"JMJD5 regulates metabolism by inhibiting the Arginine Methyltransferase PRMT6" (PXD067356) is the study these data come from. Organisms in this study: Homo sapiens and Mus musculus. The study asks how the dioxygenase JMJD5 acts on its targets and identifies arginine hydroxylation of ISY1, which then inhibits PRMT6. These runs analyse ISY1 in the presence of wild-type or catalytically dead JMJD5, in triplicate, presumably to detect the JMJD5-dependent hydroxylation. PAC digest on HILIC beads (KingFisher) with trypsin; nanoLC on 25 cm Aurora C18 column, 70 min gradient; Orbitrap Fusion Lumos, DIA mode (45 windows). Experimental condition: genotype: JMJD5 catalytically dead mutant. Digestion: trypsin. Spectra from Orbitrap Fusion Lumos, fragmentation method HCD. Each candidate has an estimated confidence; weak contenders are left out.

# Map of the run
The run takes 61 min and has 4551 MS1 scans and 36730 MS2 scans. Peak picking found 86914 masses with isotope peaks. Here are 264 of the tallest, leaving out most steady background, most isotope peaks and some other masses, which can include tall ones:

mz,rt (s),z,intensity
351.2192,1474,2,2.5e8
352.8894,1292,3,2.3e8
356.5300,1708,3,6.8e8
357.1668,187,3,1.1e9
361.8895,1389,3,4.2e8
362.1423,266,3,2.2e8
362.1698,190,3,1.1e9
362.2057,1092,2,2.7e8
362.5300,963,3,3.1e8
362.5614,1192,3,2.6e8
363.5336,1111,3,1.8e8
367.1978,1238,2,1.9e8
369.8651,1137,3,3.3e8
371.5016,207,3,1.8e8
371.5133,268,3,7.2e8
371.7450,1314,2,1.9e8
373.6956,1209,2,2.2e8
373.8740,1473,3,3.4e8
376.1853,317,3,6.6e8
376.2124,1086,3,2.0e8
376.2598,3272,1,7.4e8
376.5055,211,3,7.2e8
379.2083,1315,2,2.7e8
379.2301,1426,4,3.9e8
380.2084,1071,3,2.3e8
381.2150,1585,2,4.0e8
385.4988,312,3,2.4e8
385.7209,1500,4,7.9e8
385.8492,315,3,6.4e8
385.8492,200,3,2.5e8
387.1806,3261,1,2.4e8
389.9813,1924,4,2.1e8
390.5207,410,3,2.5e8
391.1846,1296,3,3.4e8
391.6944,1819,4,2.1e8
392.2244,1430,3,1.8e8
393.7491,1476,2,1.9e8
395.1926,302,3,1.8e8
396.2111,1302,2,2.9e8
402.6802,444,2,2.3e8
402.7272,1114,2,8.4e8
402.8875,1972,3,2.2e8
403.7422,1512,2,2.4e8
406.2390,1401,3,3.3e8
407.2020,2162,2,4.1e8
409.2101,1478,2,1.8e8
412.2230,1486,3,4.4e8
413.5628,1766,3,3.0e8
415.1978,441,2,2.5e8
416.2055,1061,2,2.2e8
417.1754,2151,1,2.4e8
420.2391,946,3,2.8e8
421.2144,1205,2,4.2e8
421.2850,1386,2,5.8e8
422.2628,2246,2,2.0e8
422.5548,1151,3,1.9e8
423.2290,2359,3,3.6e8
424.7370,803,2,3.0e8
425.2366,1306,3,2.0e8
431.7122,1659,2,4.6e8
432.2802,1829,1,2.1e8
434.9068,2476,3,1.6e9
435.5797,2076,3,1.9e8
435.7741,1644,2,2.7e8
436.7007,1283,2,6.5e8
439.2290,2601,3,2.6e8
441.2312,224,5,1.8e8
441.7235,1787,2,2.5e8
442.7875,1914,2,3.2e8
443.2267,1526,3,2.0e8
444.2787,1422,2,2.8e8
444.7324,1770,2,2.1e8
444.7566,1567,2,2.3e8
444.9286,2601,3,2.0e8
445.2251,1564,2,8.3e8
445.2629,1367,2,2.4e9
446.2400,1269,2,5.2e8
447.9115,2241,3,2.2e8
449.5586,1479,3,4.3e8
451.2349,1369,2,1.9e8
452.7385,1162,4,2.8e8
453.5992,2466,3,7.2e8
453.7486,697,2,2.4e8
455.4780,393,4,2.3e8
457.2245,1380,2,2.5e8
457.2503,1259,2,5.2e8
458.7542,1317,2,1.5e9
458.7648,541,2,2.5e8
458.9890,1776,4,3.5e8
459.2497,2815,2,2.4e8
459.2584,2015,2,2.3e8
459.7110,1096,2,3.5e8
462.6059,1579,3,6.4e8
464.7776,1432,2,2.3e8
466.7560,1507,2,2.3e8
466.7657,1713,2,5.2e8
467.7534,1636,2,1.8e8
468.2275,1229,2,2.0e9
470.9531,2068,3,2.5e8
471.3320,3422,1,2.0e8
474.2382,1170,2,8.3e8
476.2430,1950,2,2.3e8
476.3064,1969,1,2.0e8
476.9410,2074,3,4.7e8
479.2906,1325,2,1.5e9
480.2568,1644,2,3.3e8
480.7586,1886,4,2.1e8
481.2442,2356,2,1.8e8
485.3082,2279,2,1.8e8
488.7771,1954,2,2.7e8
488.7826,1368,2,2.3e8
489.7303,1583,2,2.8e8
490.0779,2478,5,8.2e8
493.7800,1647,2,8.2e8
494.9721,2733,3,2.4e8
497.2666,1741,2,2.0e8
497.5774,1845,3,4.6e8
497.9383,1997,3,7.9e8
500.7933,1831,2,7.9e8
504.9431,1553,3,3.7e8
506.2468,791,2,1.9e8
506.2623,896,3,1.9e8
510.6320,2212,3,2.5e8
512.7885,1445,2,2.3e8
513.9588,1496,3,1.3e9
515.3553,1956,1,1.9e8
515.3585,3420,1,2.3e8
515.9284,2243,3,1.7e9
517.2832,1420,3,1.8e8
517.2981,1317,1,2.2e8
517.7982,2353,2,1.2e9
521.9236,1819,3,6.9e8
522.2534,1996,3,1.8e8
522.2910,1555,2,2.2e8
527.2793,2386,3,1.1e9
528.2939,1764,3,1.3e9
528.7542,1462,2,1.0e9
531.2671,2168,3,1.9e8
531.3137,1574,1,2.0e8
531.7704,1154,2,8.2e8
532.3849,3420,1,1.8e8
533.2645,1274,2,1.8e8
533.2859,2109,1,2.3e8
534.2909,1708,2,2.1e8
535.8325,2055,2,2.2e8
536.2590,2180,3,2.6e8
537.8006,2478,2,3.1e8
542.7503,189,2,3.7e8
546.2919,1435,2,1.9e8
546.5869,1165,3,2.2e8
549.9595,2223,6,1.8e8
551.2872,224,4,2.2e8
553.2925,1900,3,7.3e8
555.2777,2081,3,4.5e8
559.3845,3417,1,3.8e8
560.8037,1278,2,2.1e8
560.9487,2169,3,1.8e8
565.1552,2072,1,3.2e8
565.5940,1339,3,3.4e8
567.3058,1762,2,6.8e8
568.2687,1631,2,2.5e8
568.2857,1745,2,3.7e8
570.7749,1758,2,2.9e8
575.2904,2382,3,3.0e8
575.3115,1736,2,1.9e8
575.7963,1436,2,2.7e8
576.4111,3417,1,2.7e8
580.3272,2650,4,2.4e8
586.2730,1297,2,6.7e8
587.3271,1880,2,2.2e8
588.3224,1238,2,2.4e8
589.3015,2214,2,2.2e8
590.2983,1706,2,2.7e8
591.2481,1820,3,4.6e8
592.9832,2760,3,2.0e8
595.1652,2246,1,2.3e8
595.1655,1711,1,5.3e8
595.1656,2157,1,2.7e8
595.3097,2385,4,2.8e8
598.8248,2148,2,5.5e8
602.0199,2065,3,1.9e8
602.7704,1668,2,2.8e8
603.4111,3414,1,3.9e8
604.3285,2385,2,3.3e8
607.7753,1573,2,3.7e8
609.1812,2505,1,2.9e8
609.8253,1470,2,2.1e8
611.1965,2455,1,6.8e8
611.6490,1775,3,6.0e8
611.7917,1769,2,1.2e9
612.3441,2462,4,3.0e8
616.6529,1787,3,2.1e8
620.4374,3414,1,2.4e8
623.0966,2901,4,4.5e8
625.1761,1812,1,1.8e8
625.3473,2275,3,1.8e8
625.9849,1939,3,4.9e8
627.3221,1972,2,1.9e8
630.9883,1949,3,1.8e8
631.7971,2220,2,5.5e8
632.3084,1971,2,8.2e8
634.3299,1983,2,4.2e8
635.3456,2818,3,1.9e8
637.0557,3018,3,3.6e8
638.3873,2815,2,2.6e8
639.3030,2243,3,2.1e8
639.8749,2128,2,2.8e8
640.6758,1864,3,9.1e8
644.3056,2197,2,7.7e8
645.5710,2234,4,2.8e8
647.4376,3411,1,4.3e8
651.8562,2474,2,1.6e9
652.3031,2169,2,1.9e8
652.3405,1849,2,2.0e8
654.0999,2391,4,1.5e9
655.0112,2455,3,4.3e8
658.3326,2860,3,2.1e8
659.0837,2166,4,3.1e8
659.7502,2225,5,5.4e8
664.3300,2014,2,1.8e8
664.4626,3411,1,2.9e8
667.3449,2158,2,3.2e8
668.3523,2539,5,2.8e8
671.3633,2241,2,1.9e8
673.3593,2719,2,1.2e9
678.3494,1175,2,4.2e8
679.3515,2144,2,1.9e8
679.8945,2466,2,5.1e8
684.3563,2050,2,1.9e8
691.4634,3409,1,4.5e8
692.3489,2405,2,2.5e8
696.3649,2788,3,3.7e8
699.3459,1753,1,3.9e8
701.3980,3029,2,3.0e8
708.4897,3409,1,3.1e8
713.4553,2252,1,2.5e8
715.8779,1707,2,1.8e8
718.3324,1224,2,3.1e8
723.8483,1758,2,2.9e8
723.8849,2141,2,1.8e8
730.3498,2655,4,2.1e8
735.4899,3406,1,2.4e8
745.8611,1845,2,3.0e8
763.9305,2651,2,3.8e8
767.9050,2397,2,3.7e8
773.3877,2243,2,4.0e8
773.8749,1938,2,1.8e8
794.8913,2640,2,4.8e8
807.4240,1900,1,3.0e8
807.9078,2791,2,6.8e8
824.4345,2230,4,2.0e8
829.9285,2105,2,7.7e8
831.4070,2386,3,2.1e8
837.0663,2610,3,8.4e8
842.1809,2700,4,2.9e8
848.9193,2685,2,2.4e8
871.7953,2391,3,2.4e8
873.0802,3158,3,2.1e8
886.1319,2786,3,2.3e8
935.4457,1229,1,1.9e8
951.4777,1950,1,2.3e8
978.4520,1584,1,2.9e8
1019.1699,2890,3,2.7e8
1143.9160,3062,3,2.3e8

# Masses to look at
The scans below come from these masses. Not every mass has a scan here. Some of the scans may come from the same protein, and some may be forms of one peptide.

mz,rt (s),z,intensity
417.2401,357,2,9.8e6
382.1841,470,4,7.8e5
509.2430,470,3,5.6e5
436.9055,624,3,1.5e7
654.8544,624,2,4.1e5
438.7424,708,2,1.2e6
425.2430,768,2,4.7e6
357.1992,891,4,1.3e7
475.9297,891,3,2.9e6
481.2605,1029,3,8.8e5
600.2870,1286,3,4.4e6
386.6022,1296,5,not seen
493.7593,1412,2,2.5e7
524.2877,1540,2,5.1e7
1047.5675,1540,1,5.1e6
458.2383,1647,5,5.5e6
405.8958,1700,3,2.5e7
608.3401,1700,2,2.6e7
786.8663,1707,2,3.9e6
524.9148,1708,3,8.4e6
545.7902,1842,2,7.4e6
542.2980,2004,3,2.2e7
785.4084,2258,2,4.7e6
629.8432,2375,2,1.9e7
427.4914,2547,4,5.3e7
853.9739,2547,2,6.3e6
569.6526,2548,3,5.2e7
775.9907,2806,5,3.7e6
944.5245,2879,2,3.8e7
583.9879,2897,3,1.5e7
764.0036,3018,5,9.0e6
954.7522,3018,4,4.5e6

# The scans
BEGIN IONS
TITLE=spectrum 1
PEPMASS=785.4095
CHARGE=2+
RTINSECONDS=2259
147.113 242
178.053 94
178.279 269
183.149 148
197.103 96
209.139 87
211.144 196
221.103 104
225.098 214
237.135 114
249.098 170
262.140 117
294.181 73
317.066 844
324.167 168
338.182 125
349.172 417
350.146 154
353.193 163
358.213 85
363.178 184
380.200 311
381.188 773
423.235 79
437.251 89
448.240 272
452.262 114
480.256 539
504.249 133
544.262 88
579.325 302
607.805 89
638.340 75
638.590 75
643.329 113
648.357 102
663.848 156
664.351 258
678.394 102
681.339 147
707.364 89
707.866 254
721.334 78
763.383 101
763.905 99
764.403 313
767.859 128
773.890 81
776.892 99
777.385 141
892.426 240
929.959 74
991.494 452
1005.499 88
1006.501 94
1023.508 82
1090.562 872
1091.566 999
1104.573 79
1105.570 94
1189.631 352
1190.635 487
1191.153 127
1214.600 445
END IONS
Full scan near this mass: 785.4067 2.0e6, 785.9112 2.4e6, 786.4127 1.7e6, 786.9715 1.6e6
Best match: (carb)-ISHVVVEDTVVSDK, probable, 85%
Identified fragments: 147.11 [y1] | 197.10 [internal SH-CO] | 209.14 [internal HV-CO] | 225.10 [internal SH] | 237.14 [internal HV] | 262.14 [y2] | 324.17 [internal SHV] | 349.17 [y3] | 353.19 [a3] | 363.18 [b3-H2O] | 381.19 [b3] | 423.24 [internal SHVV] | 448.24 [y4] | 452.26 [a4] | 480.26 [b4] | 579.33 [b5] | 648.36 [y6] | 663.85 [y12++] | 678.39 [b6] | 707.36 [y13++] | 763.38 [y7] | 776.89 [p-NH3++] | 892.43 [y8] | 991.49 [y9] | 1005.50 [b9-H2O] | 1006.50 [b9-H2O M+1] | 1023.51 [b9] | 1090.56 [y10] | 1091.57 [y10 M+1] | 1104.57 [b10-H2O] | 1105.57 [b10-H2O M+1] | 1189.63 [y11] | 1190.64 [y11 M+1]

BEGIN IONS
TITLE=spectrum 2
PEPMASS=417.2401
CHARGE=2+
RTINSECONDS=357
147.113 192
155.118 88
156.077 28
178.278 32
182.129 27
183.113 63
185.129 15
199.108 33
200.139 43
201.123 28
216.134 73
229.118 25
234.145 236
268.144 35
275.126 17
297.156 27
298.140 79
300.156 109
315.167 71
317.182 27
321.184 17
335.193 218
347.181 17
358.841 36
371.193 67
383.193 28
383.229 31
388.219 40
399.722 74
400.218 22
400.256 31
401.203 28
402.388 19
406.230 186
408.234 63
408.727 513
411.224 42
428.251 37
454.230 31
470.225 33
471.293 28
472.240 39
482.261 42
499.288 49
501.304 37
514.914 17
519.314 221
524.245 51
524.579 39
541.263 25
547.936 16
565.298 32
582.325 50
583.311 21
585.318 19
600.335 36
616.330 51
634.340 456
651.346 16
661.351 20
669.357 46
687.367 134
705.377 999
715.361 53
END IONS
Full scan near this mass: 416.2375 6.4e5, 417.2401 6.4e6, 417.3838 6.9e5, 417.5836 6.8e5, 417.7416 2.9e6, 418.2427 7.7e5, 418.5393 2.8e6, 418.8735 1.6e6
Best match: KADIATSK, secure, 99%
Identified fragments: 147.11 [y1] | 182.13 [b2-H2O] | 183.11 [b2-NH3] | 185.13 [internal IA] | 200.14 [b2] | 201.12 [internal DI-CO] | 216.13 [y2-H2O] | 229.12 [internal DI] | 234.15 [y2] | 297.16 [b3-H2O] | 298.14 [b3-NH3] | 300.16 [internal ADI] | 315.17 [b3] | 317.18 [y3-H2O] | 335.19 [y3] | 371.19 [internal ADIA] | 388.22 [y4-H2O] | 400.26 [a4] | 401.20 [internal DIAT] | 406.23 [y4] | 408.23 [p-H2O++] | 408.73 [p-NH3++] | 411.22 [b4-NH3] | 428.25 [b4] | 471.29 [a5] | 482.26 [b5-NH3] | 499.29 [b5] | 501.30 [y5-H2O] | 519.31 [y5] | 582.33 [b6-H2O] | 583.31 [b6-NH3] | 600.34 [b6] | 616.33 [y6-H2O] | 634.34 [y6] | 669.36 [b7-H2O] | 687.37 [b7] | 705.38 [y7]

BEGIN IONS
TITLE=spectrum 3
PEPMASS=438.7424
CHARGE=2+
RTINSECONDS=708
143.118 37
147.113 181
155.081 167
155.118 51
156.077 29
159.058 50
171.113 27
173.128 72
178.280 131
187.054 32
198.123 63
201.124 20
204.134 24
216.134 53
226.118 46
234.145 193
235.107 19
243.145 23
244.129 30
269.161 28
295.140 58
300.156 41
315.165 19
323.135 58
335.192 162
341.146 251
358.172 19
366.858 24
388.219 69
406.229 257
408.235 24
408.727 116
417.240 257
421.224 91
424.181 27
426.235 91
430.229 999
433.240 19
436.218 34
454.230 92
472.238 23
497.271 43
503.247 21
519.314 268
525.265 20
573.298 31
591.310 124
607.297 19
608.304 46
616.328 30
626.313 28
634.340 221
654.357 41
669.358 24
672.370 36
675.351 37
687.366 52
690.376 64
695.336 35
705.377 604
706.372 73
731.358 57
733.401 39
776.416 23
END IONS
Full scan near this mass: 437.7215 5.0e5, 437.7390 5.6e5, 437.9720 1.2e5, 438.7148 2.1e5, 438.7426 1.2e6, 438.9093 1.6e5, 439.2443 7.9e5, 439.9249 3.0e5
Against scan 2, this peptide measures about 43.00 Da heavier. The peaks in common include scan 2's y1, y2, y3, y4, y5, y6 and y7. Moved by the same mass: that scan's b2 to 243.15, b3 to 358.17.
Best match: (carb)-KADIATSK, probable, 90%
Identified fragments: 147.11 [y1] | 216.13 [y2-H2O] | 226.12 [b2-NH3] | 234.15 [y2] | 243.15 [b2] | 300.16 [internal ADI] | 335.19 [y3] | 341.15 [b3-NH3] | 358.17 [b3] | 388.22 [y4-H2O] | 406.23 [y4] | 430.23 [p-NH3++] | 454.23 [b4-NH3] | 519.31 [y5] | 525.27 [b5-NH3] | 616.33 [y6-H2O] | 626.31 [b6-NH3] | 634.34 [y6] | 687.37 [y7-H2O] | 705.38 [y7]

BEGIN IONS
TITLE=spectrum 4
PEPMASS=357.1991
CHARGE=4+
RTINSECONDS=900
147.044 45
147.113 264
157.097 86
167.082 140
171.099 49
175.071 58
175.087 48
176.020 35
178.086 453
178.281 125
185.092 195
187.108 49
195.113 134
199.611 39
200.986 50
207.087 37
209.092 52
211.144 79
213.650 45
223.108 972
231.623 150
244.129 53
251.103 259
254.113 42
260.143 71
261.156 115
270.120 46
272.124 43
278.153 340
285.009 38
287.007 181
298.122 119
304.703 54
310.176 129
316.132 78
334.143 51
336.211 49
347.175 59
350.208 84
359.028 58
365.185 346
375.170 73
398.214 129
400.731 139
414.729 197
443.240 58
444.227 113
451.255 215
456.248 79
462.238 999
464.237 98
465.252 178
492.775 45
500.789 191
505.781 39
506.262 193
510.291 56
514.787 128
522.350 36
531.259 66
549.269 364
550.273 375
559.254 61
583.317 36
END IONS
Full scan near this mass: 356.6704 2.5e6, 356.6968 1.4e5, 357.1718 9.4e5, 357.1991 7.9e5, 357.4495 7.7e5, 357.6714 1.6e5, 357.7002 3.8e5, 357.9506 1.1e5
Best match: IRRLC(cam)ETVHNK, secure, 99%
Identified fragments: 147.11 [y1] | 199.61 [y3++] | 213.65 [b3++] | 244.13 [y2-NH3] | 261.16 [y2] | 350.21 [b5++] | 398.21 [y3] | 414.73 [b6++] | 456.25 [b7-H2O++] | 465.25 [b7++] | 505.78 [b8-H2O++] | 514.79 [b8++] | 522.35 [b4-NH3] | 583.32 [b9++]

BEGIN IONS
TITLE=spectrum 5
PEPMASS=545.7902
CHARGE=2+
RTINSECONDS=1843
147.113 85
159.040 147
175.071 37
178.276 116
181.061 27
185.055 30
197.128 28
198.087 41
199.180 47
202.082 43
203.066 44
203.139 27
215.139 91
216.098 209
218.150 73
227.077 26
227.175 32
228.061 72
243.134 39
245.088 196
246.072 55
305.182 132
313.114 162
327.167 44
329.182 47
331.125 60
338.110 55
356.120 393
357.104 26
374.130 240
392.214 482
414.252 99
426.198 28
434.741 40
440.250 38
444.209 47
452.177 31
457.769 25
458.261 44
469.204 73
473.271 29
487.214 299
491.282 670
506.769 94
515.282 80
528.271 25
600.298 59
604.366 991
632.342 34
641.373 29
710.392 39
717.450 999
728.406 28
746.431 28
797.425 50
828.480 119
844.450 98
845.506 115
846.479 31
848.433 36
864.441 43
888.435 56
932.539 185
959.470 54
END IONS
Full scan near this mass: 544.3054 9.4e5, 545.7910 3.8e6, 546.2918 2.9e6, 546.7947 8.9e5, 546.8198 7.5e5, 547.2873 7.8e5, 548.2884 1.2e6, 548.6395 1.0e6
Best match: (carb)-DSQLIVSSAK, probable, 85%
Identified fragments: 147.11 [y1] | 159.04 [b1] | 175.07 [internal SS] | 198.09 [internal SQ-H2O] | 199.18 [internal LI-CO] | 216.10 [internal SQ] | 218.15 [y2] | 227.18 [internal LI] | 228.06 [b2-H2O] | 246.07 [b2] | 305.18 [y3] | 329.18 [internal SQL] | 356.12 [b3-H2O] | 357.10 [b3-NH3] | 374.13 [b3] | 392.21 [y4] | 414.25 [y8-H2O++] | 457.77 [y9-H2O++] | 458.26 [y9-NH3++] | 469.20 [b4-H2O] | 473.27 [y5-H2O] | 487.21 [b4] | 491.28 [y5] | 600.30 [b5] | 604.37 [y6] | 717.45 [y7] | 828.48 [y8-NH3] | 845.51 [y8] | 932.54 [y9]

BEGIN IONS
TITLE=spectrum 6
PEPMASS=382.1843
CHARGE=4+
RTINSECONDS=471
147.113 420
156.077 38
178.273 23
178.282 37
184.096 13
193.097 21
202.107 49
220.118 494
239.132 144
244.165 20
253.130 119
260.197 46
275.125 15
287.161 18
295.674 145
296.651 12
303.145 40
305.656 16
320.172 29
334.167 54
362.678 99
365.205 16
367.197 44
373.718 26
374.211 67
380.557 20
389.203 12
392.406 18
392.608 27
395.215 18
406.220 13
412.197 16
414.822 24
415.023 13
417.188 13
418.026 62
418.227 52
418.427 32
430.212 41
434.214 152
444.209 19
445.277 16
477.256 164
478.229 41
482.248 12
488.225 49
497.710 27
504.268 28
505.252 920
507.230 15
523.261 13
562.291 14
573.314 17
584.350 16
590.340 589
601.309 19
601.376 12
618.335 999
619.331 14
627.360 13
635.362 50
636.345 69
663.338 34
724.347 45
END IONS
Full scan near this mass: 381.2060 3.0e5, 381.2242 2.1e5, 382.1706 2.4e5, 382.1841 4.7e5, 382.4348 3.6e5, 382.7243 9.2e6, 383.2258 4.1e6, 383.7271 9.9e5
Best match: RTHSQGGYGSQGYK, probable, 90%
Identified fragments: 147.11 [y1] | 296.65 [b5-H2O++] | 305.66 [b5++] | 334.17 [b6++] | 362.68 [b7++] | 367.20 [y3] | 395.22 [b3] | 444.21 [b8++] | 478.23 [y4-NH3] | 482.25 [b4] | 507.23 [b10-H2O++] | 724.35 [b7]

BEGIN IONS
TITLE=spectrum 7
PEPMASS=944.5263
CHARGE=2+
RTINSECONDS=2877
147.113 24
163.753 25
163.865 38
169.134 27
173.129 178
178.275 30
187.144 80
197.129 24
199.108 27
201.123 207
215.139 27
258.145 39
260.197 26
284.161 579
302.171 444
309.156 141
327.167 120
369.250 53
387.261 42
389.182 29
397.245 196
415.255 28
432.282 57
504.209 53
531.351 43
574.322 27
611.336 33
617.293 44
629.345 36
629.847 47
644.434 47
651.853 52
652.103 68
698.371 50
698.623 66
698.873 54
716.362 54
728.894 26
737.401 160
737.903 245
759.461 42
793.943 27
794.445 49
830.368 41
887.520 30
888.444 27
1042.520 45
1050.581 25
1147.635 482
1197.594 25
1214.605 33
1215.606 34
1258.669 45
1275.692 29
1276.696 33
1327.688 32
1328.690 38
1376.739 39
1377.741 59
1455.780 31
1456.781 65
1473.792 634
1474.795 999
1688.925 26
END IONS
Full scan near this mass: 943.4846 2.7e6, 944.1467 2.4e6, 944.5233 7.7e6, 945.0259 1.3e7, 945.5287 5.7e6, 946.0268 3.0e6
Best match: TVTIPTQPYQDIVTALK, secure, 99%
Identified fragments: 147.11 [y1] | 173.13 [a2] | 187.14 [internal TI-CO] | 197.13 [internal TI-H2O] | 199.11 [internal PT] | 201.12 [b2] | 215.14 [internal TI] | 260.20 [y2] | 284.16 [b3-H2O] | 302.17 [b3] | 309.16 [internal PTQ-H2O] | 327.17 [internal PTQ] | 387.26 [a4] | 389.18 [internal QPY] | 397.25 [b4-H2O] | 415.26 [b4] | 432.28 [y4] | 504.21 [internal PYQD] | 531.35 [y5] | 574.32 [y10++] | 617.29 [internal PYQDI] | 629.35 [y11-H2O++] | 629.85 [y11-H2O++ M+1] | 644.43 [y6] | 716.36 [internal PYQDIV] | 728.89 [y13-NH3++] | 737.40 [y13++] | 737.90 [y13++ M+1] | 759.46 [y7] | 793.94 [y14++] | 794.45 [y14++ M+1] | 887.52 [y8] | 1050.58 [y9] | 1147.64 [y10] | 1258.67 [y11-NH3] | 1275.69 [y11] | 1276.70 [y11 M+1] | 1376.74 [y12] | 1377.74 [y12 M+1] | 1455.78 [y13-H2O] | 1456.78 [b13] | 1473.79 [y13] | 1474.80 [y13 M+1]

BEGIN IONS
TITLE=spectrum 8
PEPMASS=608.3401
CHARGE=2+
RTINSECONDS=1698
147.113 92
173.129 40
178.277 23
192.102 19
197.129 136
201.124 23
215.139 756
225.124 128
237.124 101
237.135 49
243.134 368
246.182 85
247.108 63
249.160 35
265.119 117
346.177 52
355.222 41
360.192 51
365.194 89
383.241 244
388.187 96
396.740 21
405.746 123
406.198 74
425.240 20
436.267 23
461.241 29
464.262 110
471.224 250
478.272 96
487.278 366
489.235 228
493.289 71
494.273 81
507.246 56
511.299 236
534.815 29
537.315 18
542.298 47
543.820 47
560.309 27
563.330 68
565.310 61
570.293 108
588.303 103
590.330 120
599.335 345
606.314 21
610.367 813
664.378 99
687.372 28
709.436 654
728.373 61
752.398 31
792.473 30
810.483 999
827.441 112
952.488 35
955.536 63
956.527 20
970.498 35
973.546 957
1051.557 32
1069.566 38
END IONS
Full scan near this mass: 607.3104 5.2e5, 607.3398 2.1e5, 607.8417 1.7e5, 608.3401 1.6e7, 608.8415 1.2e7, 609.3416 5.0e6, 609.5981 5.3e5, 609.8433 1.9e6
Best match: ELYTVVQHVK, secure, 99%
Identified fragments: 147.11 [y1] | 173.13 [internal TV-CO] | 201.12 [internal TV] | 215.14 [a2] | 225.12 [b2-H2O] | 237.12 [internal YT-CO] | 237.14 [internal HV] | 243.13 [b2] | 246.18 [y2] | 247.11 [internal YT-H2O] | 265.12 [internal YT] | 355.22 [y6++] | 365.19 [internal VQH] | 383.24 [y3] | 388.19 [b3-H2O] | 396.74 [y7-H2O++] | 405.75 [y7++] | 406.20 [b3] | 464.26 [internal VVQH] | 478.27 [y8-H2O++] | 487.28 [y8++] | 489.24 [b4-H2O] | 493.29 [y4-H2O] | 494.27 [y4-NH3] | 507.25 [b4] | 511.30 [y4] | 534.82 [y9-H2O++] | 543.82 [y9++] | 588.30 [b5-H2O] | 599.34 [p-H2O++] | 606.31 [b5] | 610.37 [y5] | 687.37 [b6-H2O] | 709.44 [y6] | 792.47 [y7-H2O] | 810.48 [y7] | 952.49 [b8-H2O] | 955.54 [y8-H2O] | 956.53 [y8-NH3] | 970.50 [b8] | 973.55 [y8] | 1051.56 [b9-H2O] | 1069.57 [b9]

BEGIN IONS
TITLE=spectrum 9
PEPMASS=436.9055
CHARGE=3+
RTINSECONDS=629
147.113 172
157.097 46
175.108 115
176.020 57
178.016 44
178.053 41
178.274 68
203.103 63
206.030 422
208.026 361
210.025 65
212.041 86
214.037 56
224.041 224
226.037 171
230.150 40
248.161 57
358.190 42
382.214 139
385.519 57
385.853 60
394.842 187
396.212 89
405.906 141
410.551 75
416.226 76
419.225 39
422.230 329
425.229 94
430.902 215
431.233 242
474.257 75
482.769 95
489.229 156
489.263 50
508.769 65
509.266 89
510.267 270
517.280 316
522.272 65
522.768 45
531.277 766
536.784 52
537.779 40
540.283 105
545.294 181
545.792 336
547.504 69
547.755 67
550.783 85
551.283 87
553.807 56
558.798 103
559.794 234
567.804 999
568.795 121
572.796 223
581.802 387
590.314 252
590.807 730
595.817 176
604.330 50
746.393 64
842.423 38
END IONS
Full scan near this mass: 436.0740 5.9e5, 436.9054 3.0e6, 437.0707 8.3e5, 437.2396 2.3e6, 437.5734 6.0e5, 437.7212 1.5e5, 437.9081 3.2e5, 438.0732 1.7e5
Best match: TTTRFRPSNTK, secure, 99%
Identified fragments: 147.11 [y1] | 175.11 [a2] | 203.10 [b2] | 230.15 [y2-H2O] | 248.16 [y2] | 382.21 [b6++] | 416.23 [y7-H2O++] | 422.23 [b7-NH3++] | 425.23 [y7++] | 430.90 [p-H2O+++] | 431.23 [p-NH3+++] | 474.26 [b8++] | 522.27 [b9-H2O++] | 522.77 [b9-NH3++] | 531.28 [b9++] | 545.29 [y9-NH3++] | 553.81 [y9++] | 572.80 [b10-H2O++] | 581.80 [b10++] | 595.82 [y10-NH3++] | 604.33 [y10++] | 746.39 [b6-NH3]

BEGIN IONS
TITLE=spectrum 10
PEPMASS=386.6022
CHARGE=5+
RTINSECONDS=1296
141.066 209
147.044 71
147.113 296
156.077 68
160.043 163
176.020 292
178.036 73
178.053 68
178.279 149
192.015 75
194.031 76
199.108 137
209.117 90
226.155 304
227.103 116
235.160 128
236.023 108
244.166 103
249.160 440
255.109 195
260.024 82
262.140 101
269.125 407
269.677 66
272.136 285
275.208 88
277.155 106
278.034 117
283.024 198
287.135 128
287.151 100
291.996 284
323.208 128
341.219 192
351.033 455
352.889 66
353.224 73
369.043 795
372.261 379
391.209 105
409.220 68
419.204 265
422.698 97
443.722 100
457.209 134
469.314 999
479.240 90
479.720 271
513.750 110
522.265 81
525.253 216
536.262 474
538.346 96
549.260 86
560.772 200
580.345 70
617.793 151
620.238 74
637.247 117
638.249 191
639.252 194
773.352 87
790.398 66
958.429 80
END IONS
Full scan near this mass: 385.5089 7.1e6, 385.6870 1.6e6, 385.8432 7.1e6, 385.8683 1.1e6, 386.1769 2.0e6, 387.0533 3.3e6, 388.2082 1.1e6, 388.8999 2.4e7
Best match: YLYGRHMQANPEPPKK, secure, 99%
Identified fragments: 147.11 [y1] | 235.16 [y4++] | 249.16 [a2] | 275.21 [y2] | 277.16 [b2] | 323.21 [internal PPK] | 372.26 [y3] | 469.31 [y4] | 525.25 [b8++] | 560.77 [b9++] | 580.35 [y5-H2O] | 617.79 [b10++] | 790.40 [b6]

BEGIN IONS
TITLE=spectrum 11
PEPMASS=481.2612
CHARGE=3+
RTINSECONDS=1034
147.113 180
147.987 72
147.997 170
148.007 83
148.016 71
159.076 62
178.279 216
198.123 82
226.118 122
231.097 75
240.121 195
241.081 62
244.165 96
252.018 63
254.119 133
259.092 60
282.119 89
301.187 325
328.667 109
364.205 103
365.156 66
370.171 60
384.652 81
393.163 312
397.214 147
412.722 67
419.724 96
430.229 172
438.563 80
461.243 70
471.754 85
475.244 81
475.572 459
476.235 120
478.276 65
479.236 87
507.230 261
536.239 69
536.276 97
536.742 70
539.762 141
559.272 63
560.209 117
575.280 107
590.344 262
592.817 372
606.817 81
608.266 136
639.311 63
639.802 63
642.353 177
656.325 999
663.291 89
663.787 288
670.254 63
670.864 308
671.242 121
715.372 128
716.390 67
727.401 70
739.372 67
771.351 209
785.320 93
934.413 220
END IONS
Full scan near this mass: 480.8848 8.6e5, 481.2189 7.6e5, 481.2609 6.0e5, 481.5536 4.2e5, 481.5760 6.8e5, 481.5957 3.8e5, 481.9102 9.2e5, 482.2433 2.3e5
Best match: TGSERIAHGMRVK, probable, 90%
Identified fragments: 147.11 [y1] | 159.08 [b2] | 364.21 [y6++] | 590.34 [y5] | 642.35 [y11++] | 670.86 [y12++] | 715.37 [b7] | 727.40 [y6]

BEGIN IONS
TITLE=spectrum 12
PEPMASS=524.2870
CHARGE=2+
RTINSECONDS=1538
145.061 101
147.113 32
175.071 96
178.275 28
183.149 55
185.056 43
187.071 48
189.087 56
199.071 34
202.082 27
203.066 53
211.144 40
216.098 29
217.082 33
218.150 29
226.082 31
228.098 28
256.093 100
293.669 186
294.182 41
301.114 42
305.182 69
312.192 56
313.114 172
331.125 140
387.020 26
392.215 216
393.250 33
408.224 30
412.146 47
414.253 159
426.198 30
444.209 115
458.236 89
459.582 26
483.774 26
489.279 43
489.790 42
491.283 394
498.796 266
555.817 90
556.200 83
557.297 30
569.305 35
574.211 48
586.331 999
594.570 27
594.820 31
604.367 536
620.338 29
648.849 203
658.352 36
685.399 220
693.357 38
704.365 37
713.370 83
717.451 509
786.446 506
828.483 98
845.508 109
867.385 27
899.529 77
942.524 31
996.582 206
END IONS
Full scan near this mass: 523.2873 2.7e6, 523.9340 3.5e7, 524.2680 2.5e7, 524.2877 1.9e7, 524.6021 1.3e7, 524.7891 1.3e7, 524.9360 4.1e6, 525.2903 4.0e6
Against scan 5, the neutral mass is about 43.01 Da lighter. Recurring here: that scan's y1, y2, y3, y4, y5, y6, y7 and y8. Shifted by that mass: scan 5's b2 to 203.07, b3 to 331.13, b4 to 444.21, b5 to 557.30.
Best match: DSQLIVSSAK, secure, 99%
Identified fragments: 147.11 [y1] | 175.07 [a2] | 185.06 [b2-H2O] | 203.07 [b2] | 218.15 [y2] | 305.18 [y3] | 313.11 [b3-H2O] | 331.13 [b3] | 392.22 [y4] | 414.25 [y8-H2O++] | 426.20 [b4-H2O] | 444.21 [b4] | 491.28 [y5] | 557.30 [b5] | 604.37 [y6] | 717.45 [y7] | 828.48 [y8-NH3] | 845.51 [y8]
Another precursor seems to contribute: GSEGENPLTVPGREK (3+, m/z 523.93): 145.06 [b2] | 489.28 [y4] | 574.21 [b6] | 586.33 [y5] | 685.40 [y6] | 786.45 [y7] | 899.53 [y8] | 996.58 [y9]

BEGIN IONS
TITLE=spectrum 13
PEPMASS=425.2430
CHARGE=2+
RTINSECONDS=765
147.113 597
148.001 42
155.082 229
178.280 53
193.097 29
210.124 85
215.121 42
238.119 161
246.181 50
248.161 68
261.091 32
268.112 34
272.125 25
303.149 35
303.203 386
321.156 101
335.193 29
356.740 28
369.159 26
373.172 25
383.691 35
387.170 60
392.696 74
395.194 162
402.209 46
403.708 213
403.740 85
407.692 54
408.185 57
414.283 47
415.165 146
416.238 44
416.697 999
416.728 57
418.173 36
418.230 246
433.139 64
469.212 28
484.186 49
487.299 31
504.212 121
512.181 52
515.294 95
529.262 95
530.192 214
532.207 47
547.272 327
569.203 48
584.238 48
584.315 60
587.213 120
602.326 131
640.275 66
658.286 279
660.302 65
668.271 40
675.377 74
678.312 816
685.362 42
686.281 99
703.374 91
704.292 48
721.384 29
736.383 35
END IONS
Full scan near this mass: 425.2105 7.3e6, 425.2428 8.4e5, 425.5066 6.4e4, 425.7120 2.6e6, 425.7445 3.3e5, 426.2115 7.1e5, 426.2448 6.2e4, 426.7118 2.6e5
Best match: (carb)-RTTLSTK, uncertain, 50%
Identified fragments: 147.11 [y1] | 248.16 [y2] | 335.19 [y3] | 402.21 [b3] | 416.24 [p-H2O++] | 416.73 [p-NH3++] | 487.30 [a4] | 515.29 [b4] | 584.32 [b5-H2O] | 602.33 [b5] | 675.38 [a6] | 685.36 [b6-H2O] | 703.37 [b6]

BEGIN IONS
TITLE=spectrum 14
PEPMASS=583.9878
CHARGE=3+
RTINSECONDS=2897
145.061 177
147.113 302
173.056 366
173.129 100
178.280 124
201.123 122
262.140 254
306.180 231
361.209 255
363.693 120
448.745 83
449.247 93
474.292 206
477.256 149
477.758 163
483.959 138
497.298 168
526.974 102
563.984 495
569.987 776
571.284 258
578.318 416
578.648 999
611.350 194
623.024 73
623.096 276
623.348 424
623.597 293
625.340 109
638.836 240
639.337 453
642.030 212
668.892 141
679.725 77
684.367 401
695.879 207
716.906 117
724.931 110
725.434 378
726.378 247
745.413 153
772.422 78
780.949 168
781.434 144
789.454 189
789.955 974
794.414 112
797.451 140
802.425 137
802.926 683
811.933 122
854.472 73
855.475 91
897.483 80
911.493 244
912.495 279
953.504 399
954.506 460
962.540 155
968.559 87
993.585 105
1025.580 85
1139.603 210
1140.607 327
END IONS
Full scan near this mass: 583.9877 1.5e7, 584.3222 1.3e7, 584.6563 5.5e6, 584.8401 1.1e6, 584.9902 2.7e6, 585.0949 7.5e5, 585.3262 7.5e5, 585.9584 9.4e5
Best match: (carb)-EELRLLGGLDHIVDK, probable, 85%
Identified fragments: 145.06 [a1] | 147.11 [y1] | 173.06 [b1] | 262.14 [y2] | 306.18 [y5++] | 361.21 [y3] | 363.69 [y6++] | 448.75 [y8++] | 449.25 [y8++ M+1] | 474.29 [y4] | 477.26 [y9++] | 477.76 [y9++ M+1] | 571.28 [b4] | 578.32 [p-NH3+++] | 611.35 [y5] | 638.84 [b11++] | 684.37 [b5] | 724.93 [y13++] | 726.38 [y6] | 789.45 [y14++] | 797.45 [b6] | 802.43 [b14++] | 854.47 [b7] | 911.49 [b8] | 912.50 [b8 M+1] | 953.50 [y9] | 954.51 [y9 M+1] | 1139.60 [b10]

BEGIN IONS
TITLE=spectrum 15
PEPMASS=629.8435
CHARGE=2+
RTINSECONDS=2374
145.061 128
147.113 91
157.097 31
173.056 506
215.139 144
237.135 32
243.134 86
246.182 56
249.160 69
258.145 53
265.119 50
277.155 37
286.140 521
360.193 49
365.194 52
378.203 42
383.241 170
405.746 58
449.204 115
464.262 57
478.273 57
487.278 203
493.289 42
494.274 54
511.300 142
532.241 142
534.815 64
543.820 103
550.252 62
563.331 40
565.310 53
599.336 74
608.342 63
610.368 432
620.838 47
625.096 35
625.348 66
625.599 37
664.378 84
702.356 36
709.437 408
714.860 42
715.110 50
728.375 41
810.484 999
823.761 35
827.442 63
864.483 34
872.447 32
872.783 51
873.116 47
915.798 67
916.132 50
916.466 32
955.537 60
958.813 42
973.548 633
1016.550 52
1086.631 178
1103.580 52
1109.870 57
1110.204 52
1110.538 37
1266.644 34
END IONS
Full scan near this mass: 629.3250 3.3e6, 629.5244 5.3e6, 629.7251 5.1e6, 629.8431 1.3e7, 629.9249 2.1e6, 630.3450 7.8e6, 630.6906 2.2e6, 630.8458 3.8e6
Relative to scan 8, the neutral mass is about 43.01 Da heavier. Shared peaks include that scan's y4, y5, y6, y7, y7++, y8, y8++ and y9++. Shifted by that mass: that scan's b2 to 286.14, b3 to 449.20, b4 to 550.25.
Best match: (carb)-ELYTVVQHVK, probable, 90%
Identified fragments: 145.06 [a1] | 147.11 [y1] | 173.06 [b1] | 237.14 [internal HV] | 246.18 [y2] | 249.16 [internal LY-CO] | 258.15 [a2] | 265.12 [internal YT] | 277.16 [internal LY] | 286.14 [b2] | 360.19 [internal LYT-H2O] | 365.19 [internal VQH] | 378.20 [internal LYT] | 383.24 [y3] | 405.75 [y7++] | 449.20 [b3] | 464.26 [internal VVQH] | 478.27 [y8-H2O++] | 487.28 [y8++] | 493.29 [y4-H2O] | 494.27 [y4-NH3] | 511.30 [y4] | 532.24 [b4-H2O] | 534.82 [y9-H2O++] | 543.82 [y9++] | 550.25 [b4] | 610.37 [y5] | 620.84 [p-H2O++] | 709.44 [y6] | 810.48 [y7] | 955.54 [y8-H2O] | 973.55 [y8] | 1086.63 [y9]

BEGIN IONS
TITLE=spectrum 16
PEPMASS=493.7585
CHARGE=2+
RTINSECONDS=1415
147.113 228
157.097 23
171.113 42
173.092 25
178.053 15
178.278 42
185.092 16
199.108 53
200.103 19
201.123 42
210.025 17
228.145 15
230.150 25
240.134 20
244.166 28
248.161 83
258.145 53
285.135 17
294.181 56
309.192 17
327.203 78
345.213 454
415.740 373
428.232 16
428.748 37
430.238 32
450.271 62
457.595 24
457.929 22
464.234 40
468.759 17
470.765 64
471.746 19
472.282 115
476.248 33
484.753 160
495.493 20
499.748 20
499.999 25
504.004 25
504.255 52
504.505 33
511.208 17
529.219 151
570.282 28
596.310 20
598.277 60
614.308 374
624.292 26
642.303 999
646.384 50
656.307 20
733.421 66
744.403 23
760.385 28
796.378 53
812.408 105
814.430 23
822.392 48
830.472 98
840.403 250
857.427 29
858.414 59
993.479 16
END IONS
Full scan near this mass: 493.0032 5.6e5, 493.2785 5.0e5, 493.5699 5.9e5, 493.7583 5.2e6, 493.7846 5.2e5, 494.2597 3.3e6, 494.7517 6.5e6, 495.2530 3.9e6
Best match: none found

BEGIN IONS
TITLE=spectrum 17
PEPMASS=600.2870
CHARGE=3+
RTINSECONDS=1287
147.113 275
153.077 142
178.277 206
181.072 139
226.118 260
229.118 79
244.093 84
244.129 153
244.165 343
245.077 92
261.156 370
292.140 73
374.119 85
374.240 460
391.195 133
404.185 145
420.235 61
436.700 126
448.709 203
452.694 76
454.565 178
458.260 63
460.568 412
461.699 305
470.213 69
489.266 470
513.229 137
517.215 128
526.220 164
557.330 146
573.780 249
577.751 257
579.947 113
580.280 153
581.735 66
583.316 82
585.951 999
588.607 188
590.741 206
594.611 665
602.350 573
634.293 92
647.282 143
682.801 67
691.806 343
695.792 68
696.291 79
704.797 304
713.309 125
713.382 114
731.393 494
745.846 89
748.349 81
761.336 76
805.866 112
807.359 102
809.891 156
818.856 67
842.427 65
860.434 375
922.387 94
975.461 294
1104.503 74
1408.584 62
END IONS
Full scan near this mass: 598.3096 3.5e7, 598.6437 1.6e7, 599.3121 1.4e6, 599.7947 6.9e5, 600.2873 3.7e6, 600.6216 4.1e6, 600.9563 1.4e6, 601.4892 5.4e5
Best match: (carb)-HKKEEEDEELDLNK, probable, 85%
Identified fragments: 147.11 [y1] | 153.08 [a1] | 181.07 [b1] | 229.12 [internal LD] | 244.13 [y2-NH3] | 245.08 [internal ED] | 261.16 [y2] | 292.14 [b2-NH3] | 374.12 [internal EED] | 374.24 [y3] | 404.19 [b6-NH3++] | 420.24 [b3-NH3] | 461.70 [b7-NH3++] | 470.21 [b7++] | 489.27 [y4] | 526.22 [b8-NH3++] | 590.74 [b9-NH3++] | 594.61 [p-NH3+++] | 602.35 [y5] | 647.28 [b10-NH3++] | 704.80 [b11-NH3++] | 713.31 [b11++] | 713.38 [y6-H2O] | 731.39 [y6] | 745.85 [y12++] | 761.34 [b12-NH3++] | 807.36 [b6-NH3] | 809.89 [y13++] | 842.43 [y7-H2O] | 860.43 [y7] | 922.39 [b7-NH3] | 975.46 [y8] | 1104.50 [y9] | 1408.58 [b11-NH3]

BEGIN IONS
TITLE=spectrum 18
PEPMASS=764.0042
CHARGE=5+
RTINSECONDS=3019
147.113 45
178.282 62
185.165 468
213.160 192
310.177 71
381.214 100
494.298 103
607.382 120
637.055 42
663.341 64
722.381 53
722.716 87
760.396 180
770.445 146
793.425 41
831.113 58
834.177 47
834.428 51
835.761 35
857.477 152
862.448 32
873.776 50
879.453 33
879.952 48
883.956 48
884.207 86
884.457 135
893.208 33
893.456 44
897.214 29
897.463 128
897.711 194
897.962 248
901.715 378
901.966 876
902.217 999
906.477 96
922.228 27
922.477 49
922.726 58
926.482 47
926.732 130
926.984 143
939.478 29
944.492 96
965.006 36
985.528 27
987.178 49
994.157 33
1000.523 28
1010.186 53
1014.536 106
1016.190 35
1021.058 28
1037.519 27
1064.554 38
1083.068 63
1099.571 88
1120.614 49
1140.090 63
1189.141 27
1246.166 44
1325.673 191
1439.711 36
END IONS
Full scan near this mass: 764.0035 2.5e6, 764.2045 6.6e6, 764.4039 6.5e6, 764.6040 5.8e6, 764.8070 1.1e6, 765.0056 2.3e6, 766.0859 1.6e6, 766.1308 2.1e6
Best match: LVASLWGAERC(cam)LRVLESVTVHNPENQSYLIAYK, probable, 90%
Identified fragments: 147.11 [y1] | 185.17 [a2] | 213.16 [b2] | 310.18 [y2] | 381.21 [y3] | 494.30 [y4] | 607.38 [y5] | 663.34 [y11++] | 760.40 [p-H2O^5] | 770.45 [y6] | 831.11 [b22+++] | 857.48 [y7] | 879.95 [y15-H2O++] | 906.48 [b24+++] | 944.49 [b25+++] | 985.53 [y8] | 987.18 [b26+++] | 1016.19 [b27+++] | 1037.52 [y18-H2O++] | 1099.57 [y9] | 1120.61 [b20++] | 1189.14 [b21++] | 1246.17 [b22++] | 1325.67 [y11] | 1439.71 [y12]

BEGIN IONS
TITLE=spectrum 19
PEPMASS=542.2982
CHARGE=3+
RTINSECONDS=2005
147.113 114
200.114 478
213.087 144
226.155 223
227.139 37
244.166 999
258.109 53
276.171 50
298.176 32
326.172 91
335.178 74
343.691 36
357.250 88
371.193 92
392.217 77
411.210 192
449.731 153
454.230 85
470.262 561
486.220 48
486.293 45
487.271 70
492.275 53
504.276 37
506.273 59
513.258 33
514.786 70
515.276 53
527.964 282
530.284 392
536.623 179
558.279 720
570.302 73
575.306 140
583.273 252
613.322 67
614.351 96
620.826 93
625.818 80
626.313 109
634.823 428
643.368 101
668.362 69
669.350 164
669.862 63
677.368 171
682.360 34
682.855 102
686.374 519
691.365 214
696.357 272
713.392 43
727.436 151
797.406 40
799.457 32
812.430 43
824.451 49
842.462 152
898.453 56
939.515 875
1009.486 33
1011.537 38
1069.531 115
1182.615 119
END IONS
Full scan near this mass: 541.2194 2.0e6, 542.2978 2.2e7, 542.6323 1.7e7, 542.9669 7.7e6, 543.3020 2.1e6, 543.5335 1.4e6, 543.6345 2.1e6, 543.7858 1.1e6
Best match: (carb)-RPNFKPDIQEIPK, probable, 90%
Identified fragments: 147.11 [y1] | 200.11 [b1] | 213.09 [internal PD] | 226.16 [y2-H2O] | 227.14 [y2-NH3] | 244.17 [y2] | 258.11 [internal QE] | 276.17 [internal FK] | 326.17 [internal PDI] | 335.18 [b5-NH3++] | 343.69 [b5++] | 357.25 [y3] | 371.19 [internal IQE] | 392.22 [b6++] | 411.21 [b3] | 449.73 [b7++] | 454.23 [internal PDIQ] | 470.26 [y8++] | 486.22 [internal DIQE] | 486.29 [y4] | 487.27 [internal PNFK] | 506.27 [b8++] | 530.28 [a4] | 536.62 [p-NH3+++] | 558.28 [b4] | 570.30 [b9++] | 583.27 [internal PDIQE] | 614.35 [y5] | 625.82 [b10-H2O++] | 626.31 [b10-NH3++] | 634.82 [b10++] | 668.36 [b5-H2O] | 669.35 [b5-NH3] | 682.36 [b11-H2O++] | 682.86 [b11-NH3++] | 686.37 [b5] | 691.37 [b11++] | 696.36 [internal PDIQEI] | 713.39 [y12++] | 727.44 [y6] | 824.45 [y7-H2O] | 842.46 [y7] | 898.45 [b7] | 939.52 [y8] | 1011.54 [b8]

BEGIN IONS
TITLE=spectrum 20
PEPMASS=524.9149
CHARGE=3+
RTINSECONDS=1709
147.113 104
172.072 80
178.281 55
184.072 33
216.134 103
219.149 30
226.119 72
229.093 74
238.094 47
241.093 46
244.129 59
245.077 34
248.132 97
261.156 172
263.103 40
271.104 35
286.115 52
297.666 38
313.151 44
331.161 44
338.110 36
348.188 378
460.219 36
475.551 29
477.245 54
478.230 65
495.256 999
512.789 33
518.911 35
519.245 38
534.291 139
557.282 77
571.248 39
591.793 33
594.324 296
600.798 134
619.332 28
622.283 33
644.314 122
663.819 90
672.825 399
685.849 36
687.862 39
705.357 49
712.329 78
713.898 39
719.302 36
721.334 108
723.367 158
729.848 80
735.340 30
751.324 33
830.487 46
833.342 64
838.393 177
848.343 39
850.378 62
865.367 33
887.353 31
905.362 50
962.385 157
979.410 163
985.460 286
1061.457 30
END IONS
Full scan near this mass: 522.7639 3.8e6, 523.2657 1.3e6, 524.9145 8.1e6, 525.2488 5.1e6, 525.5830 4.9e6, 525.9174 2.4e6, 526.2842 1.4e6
Best match: GGNGSSKFDEVFSNK, secure, 99%
Identified fragments: 147.11 [y1] | 172.07 [internal GN] | 216.13 [internal SK] | 229.09 [b3] | 244.13 [y2-NH3] | 245.08 [internal DE] | 248.13 [y4++] | 261.16 [y2] | 263.10 [internal FD] | 286.12 [b4] | 297.67 [y5++] | 331.16 [y3-NH3] | 348.19 [y3] | 477.25 [y4-H2O] | 478.23 [y4-NH3] | 495.26 [y4] | 518.91 [p-H2O+++] | 519.25 [p-H2O+++ M+1] | 557.28 [y9++] | 571.25 [b7-NH3] | 591.79 [y10-H2O++] | 594.32 [y5] | 600.80 [y10++] | 644.31 [y11++] | 663.82 [y12-H2O++] | 672.83 [y12++] | 705.36 [y6-H2O] | 721.33 [y13-NH3++] | 723.37 [y6] | 729.85 [y13++] | 735.34 [b8] | 833.34 [b9-NH3] | 838.39 [y7] | 962.39 [b10-NH3] | 979.41 [b10] | 985.46 [y8] | 1061.46 [b11-NH3]

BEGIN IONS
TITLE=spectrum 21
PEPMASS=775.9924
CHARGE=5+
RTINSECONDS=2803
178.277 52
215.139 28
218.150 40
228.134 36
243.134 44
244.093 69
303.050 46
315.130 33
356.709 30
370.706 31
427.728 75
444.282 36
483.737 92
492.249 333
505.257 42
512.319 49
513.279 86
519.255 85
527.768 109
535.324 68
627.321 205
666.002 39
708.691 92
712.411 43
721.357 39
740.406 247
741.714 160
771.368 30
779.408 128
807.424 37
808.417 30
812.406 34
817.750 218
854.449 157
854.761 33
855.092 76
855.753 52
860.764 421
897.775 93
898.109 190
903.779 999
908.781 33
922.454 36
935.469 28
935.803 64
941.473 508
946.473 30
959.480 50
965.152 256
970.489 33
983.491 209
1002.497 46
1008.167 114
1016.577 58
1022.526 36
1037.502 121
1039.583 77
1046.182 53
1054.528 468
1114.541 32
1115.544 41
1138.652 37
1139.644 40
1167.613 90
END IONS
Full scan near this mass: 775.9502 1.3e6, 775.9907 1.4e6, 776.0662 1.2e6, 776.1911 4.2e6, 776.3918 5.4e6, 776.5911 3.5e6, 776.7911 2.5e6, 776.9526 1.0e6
Best match: NRLENLNEAIEEDIVQSVLRPTNC(cam)RTYC(cam)RANK, probable, 90%
Identified fragments: 215.14 [internal LE-CO] | 228.13 [internal NL] | 243.13 [internal LE] | 244.09 [internal EN] | 315.13 [internal NEA] | 370.71 [b6++] | 427.73 [b7++] | 483.74 [b8-NH3++] | 492.25 [b8++] | 513.28 [b4] | 519.26 [b9-NH3++] | 527.77 [b9++] | 627.32 [b5] | 666.00 [y16+++] | 708.69 [y17+++] | 712.41 [a6] | 740.41 [b6] | 741.71 [y18+++] | 779.41 [b20+++] | 817.75 [y20+++] | 854.45 [b7] | 860.76 [y21+++] | 903.78 [y22+++] | 941.47 [y23+++] | 946.47 [y15-NH3++] | 965.15 [y24+++] | 983.49 [b8] | 1008.17 [y25+++] | 1022.53 [b26+++] | 1037.50 [b9-NH3] | 1046.18 [y26+++] | 1054.53 [b9] | 1167.61 [b10]
Another precursor seems to contribute: VVLNMNLTPTQGSYTFDPVTK (3+, m/z 775.73): 444.28 [y4] | 807.42 [y7] | 970.49 [y8] | 1114.54 [y10]

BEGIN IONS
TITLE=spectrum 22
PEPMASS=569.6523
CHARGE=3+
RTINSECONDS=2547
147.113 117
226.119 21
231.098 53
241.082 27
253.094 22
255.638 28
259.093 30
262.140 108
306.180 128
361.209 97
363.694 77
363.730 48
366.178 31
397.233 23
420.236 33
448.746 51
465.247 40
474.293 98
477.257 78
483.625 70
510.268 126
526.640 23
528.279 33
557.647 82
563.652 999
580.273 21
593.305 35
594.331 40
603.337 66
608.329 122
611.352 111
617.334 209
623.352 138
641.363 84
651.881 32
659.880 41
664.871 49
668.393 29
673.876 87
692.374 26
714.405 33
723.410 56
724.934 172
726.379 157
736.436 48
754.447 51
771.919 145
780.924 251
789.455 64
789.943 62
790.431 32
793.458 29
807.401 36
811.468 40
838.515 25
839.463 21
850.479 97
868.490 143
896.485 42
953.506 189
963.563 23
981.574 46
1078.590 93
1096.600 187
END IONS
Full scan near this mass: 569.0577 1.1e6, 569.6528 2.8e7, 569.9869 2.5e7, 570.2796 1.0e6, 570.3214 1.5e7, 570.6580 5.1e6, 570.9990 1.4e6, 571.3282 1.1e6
Relative to scan 14, this peptide measures about 43.01 Da lighter. Shared peaks include that scan's y5++, y6, y6++, y8++, y9, y9++, y13++ and y14++. Moved by the same mass: that scan's b4 to 528.28, b5 to 641.36, b6 to 754.45, b7 to 811.47, b8 to 868.49.
Best match: EELRLLGGLDHIVDK, secure, 99%
Identified fragments: 147.11 [y1] | 231.10 [a2] | 241.08 [b2-H2O] | 253.09 [internal DH] | 255.64 [b4-H2O++] | 259.09 [b2] | 262.14 [y2] | 306.18 [y5++] | 361.21 [y3] | 363.69 [y6++] | 366.18 [internal LDH] | 397.23 [b7-H2O++] | 420.24 [y7++] | 448.75 [y8++] | 465.25 [internal DHIV] | 474.29 [y4] | 477.26 [y9++] | 483.63 [y13+++] | 510.27 [b4-H2O] | 526.64 [y14+++] | 528.28 [b4] | 563.65 [p-H2O+++] | 594.33 [y5-NH3] | 608.33 [b11-H2O++] | 611.35 [y5] | 617.33 [b11++] | 623.35 [b5-H2O] | 641.36 [b5] | 659.88 [y12-NH3++] | 664.87 [b12-H2O++] | 668.39 [y12++] | 673.88 [b12++] | 714.41 [b13-H2O++] | 723.41 [b13++] | 724.93 [y13++] | 726.38 [y6] | 736.44 [b6-H2O] | 754.45 [b6] | 771.92 [b14-H2O++] | 780.92 [b14++] | 789.46 [y14++] | 793.46 [b7-H2O] | 811.47 [b7] | 839.46 [y7] | 850.48 [b8-H2O] | 868.49 [b8] | 896.49 [y8] | 953.51 [y9] | 963.56 [b9-H2O] | 981.57 [b9] | 1078.59 [b10-H2O] | 1096.60 [b10]

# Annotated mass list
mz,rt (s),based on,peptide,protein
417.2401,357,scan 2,KADIATSK,WAPL
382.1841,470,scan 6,RTHSQGGYGSQGYK,FARSA
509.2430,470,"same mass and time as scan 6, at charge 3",RTHSQGGYGSQGYK,FARSA
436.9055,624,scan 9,TTTRFRPSNTK,WAPL
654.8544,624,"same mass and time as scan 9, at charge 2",TTTRFRPSNTK,WAPL
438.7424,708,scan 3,(carb)-KADIATSK,WAPL
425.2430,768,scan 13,(carb)-RTTLSTK (only a guess),"WAPL, if the peptide is right"
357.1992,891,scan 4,IRRLC(cam)ETVHNK,WAPL
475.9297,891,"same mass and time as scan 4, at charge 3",IRRLC(cam)ETVHNK,WAPL
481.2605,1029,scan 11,TGSERIAHGMRVK,TP53BP2
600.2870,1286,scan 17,(carb)-HKKEEEDEELDLNK,WAPL
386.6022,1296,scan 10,YLYGRHMQANPEPPKK,RSU1
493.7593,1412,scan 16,unknown,-
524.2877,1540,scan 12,DSQLIVSSAK,WAPL
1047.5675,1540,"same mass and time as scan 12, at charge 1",DSQLIVSSAK,WAPL
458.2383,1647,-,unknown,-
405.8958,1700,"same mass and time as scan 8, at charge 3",ELYTVVQHVK,WAPL
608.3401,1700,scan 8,ELYTVVQHVK,WAPL
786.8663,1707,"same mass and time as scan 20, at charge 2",GGNGSSKFDEVFSNK,WAPL
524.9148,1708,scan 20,GGNGSSKFDEVFSNK,WAPL
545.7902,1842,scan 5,(carb)-DSQLIVSSAK,WAPL
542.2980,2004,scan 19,(carb)-RPNFKPDIQEIPK,WAPL
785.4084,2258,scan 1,(carb)-ISHVVVEDTVVSDK,WAPL
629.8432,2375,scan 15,(carb)-ELYTVVQHVK,WAPL
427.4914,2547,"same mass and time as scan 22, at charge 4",EELRLLGGLDHIVDK,WAPL
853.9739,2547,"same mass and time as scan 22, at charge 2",EELRLLGGLDHIVDK,WAPL
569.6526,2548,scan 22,EELRLLGGLDHIVDK,WAPL
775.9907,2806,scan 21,NRLENLNEAIEEDIVQSVLRPTNC(cam)RTYC(cam)RANK,WAPL
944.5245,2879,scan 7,TVTIPTQPYQDIVTALK,WAPL
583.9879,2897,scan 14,(carb)-EELRLLGGLDHIVDK,WAPL
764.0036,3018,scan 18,LVASLWGAERC(cam)LRVLESVTVHNPENQSYLIAYK,WAPL
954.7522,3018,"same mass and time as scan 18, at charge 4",LVASLWGAERC(cam)LRVLESVTVHNPENQSYLIAYK,WAPL

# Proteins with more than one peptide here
- Scans 1, 2, 3, 4, 5, 7, 8, 9, 12, 14, 15, 17, 18, 19, 20, 21 and 22: 13 peptides of Wings apart-like protein homolog (WAPL, Q7Z5K2). These scans cover residues 13-27, 48-60, 119-132, 270-301, 401-419, 608-624, 631-640, 772-782, 813-827, 844-886 and 1094-1107 of its 1190 residues. Scan 13 may belong here too.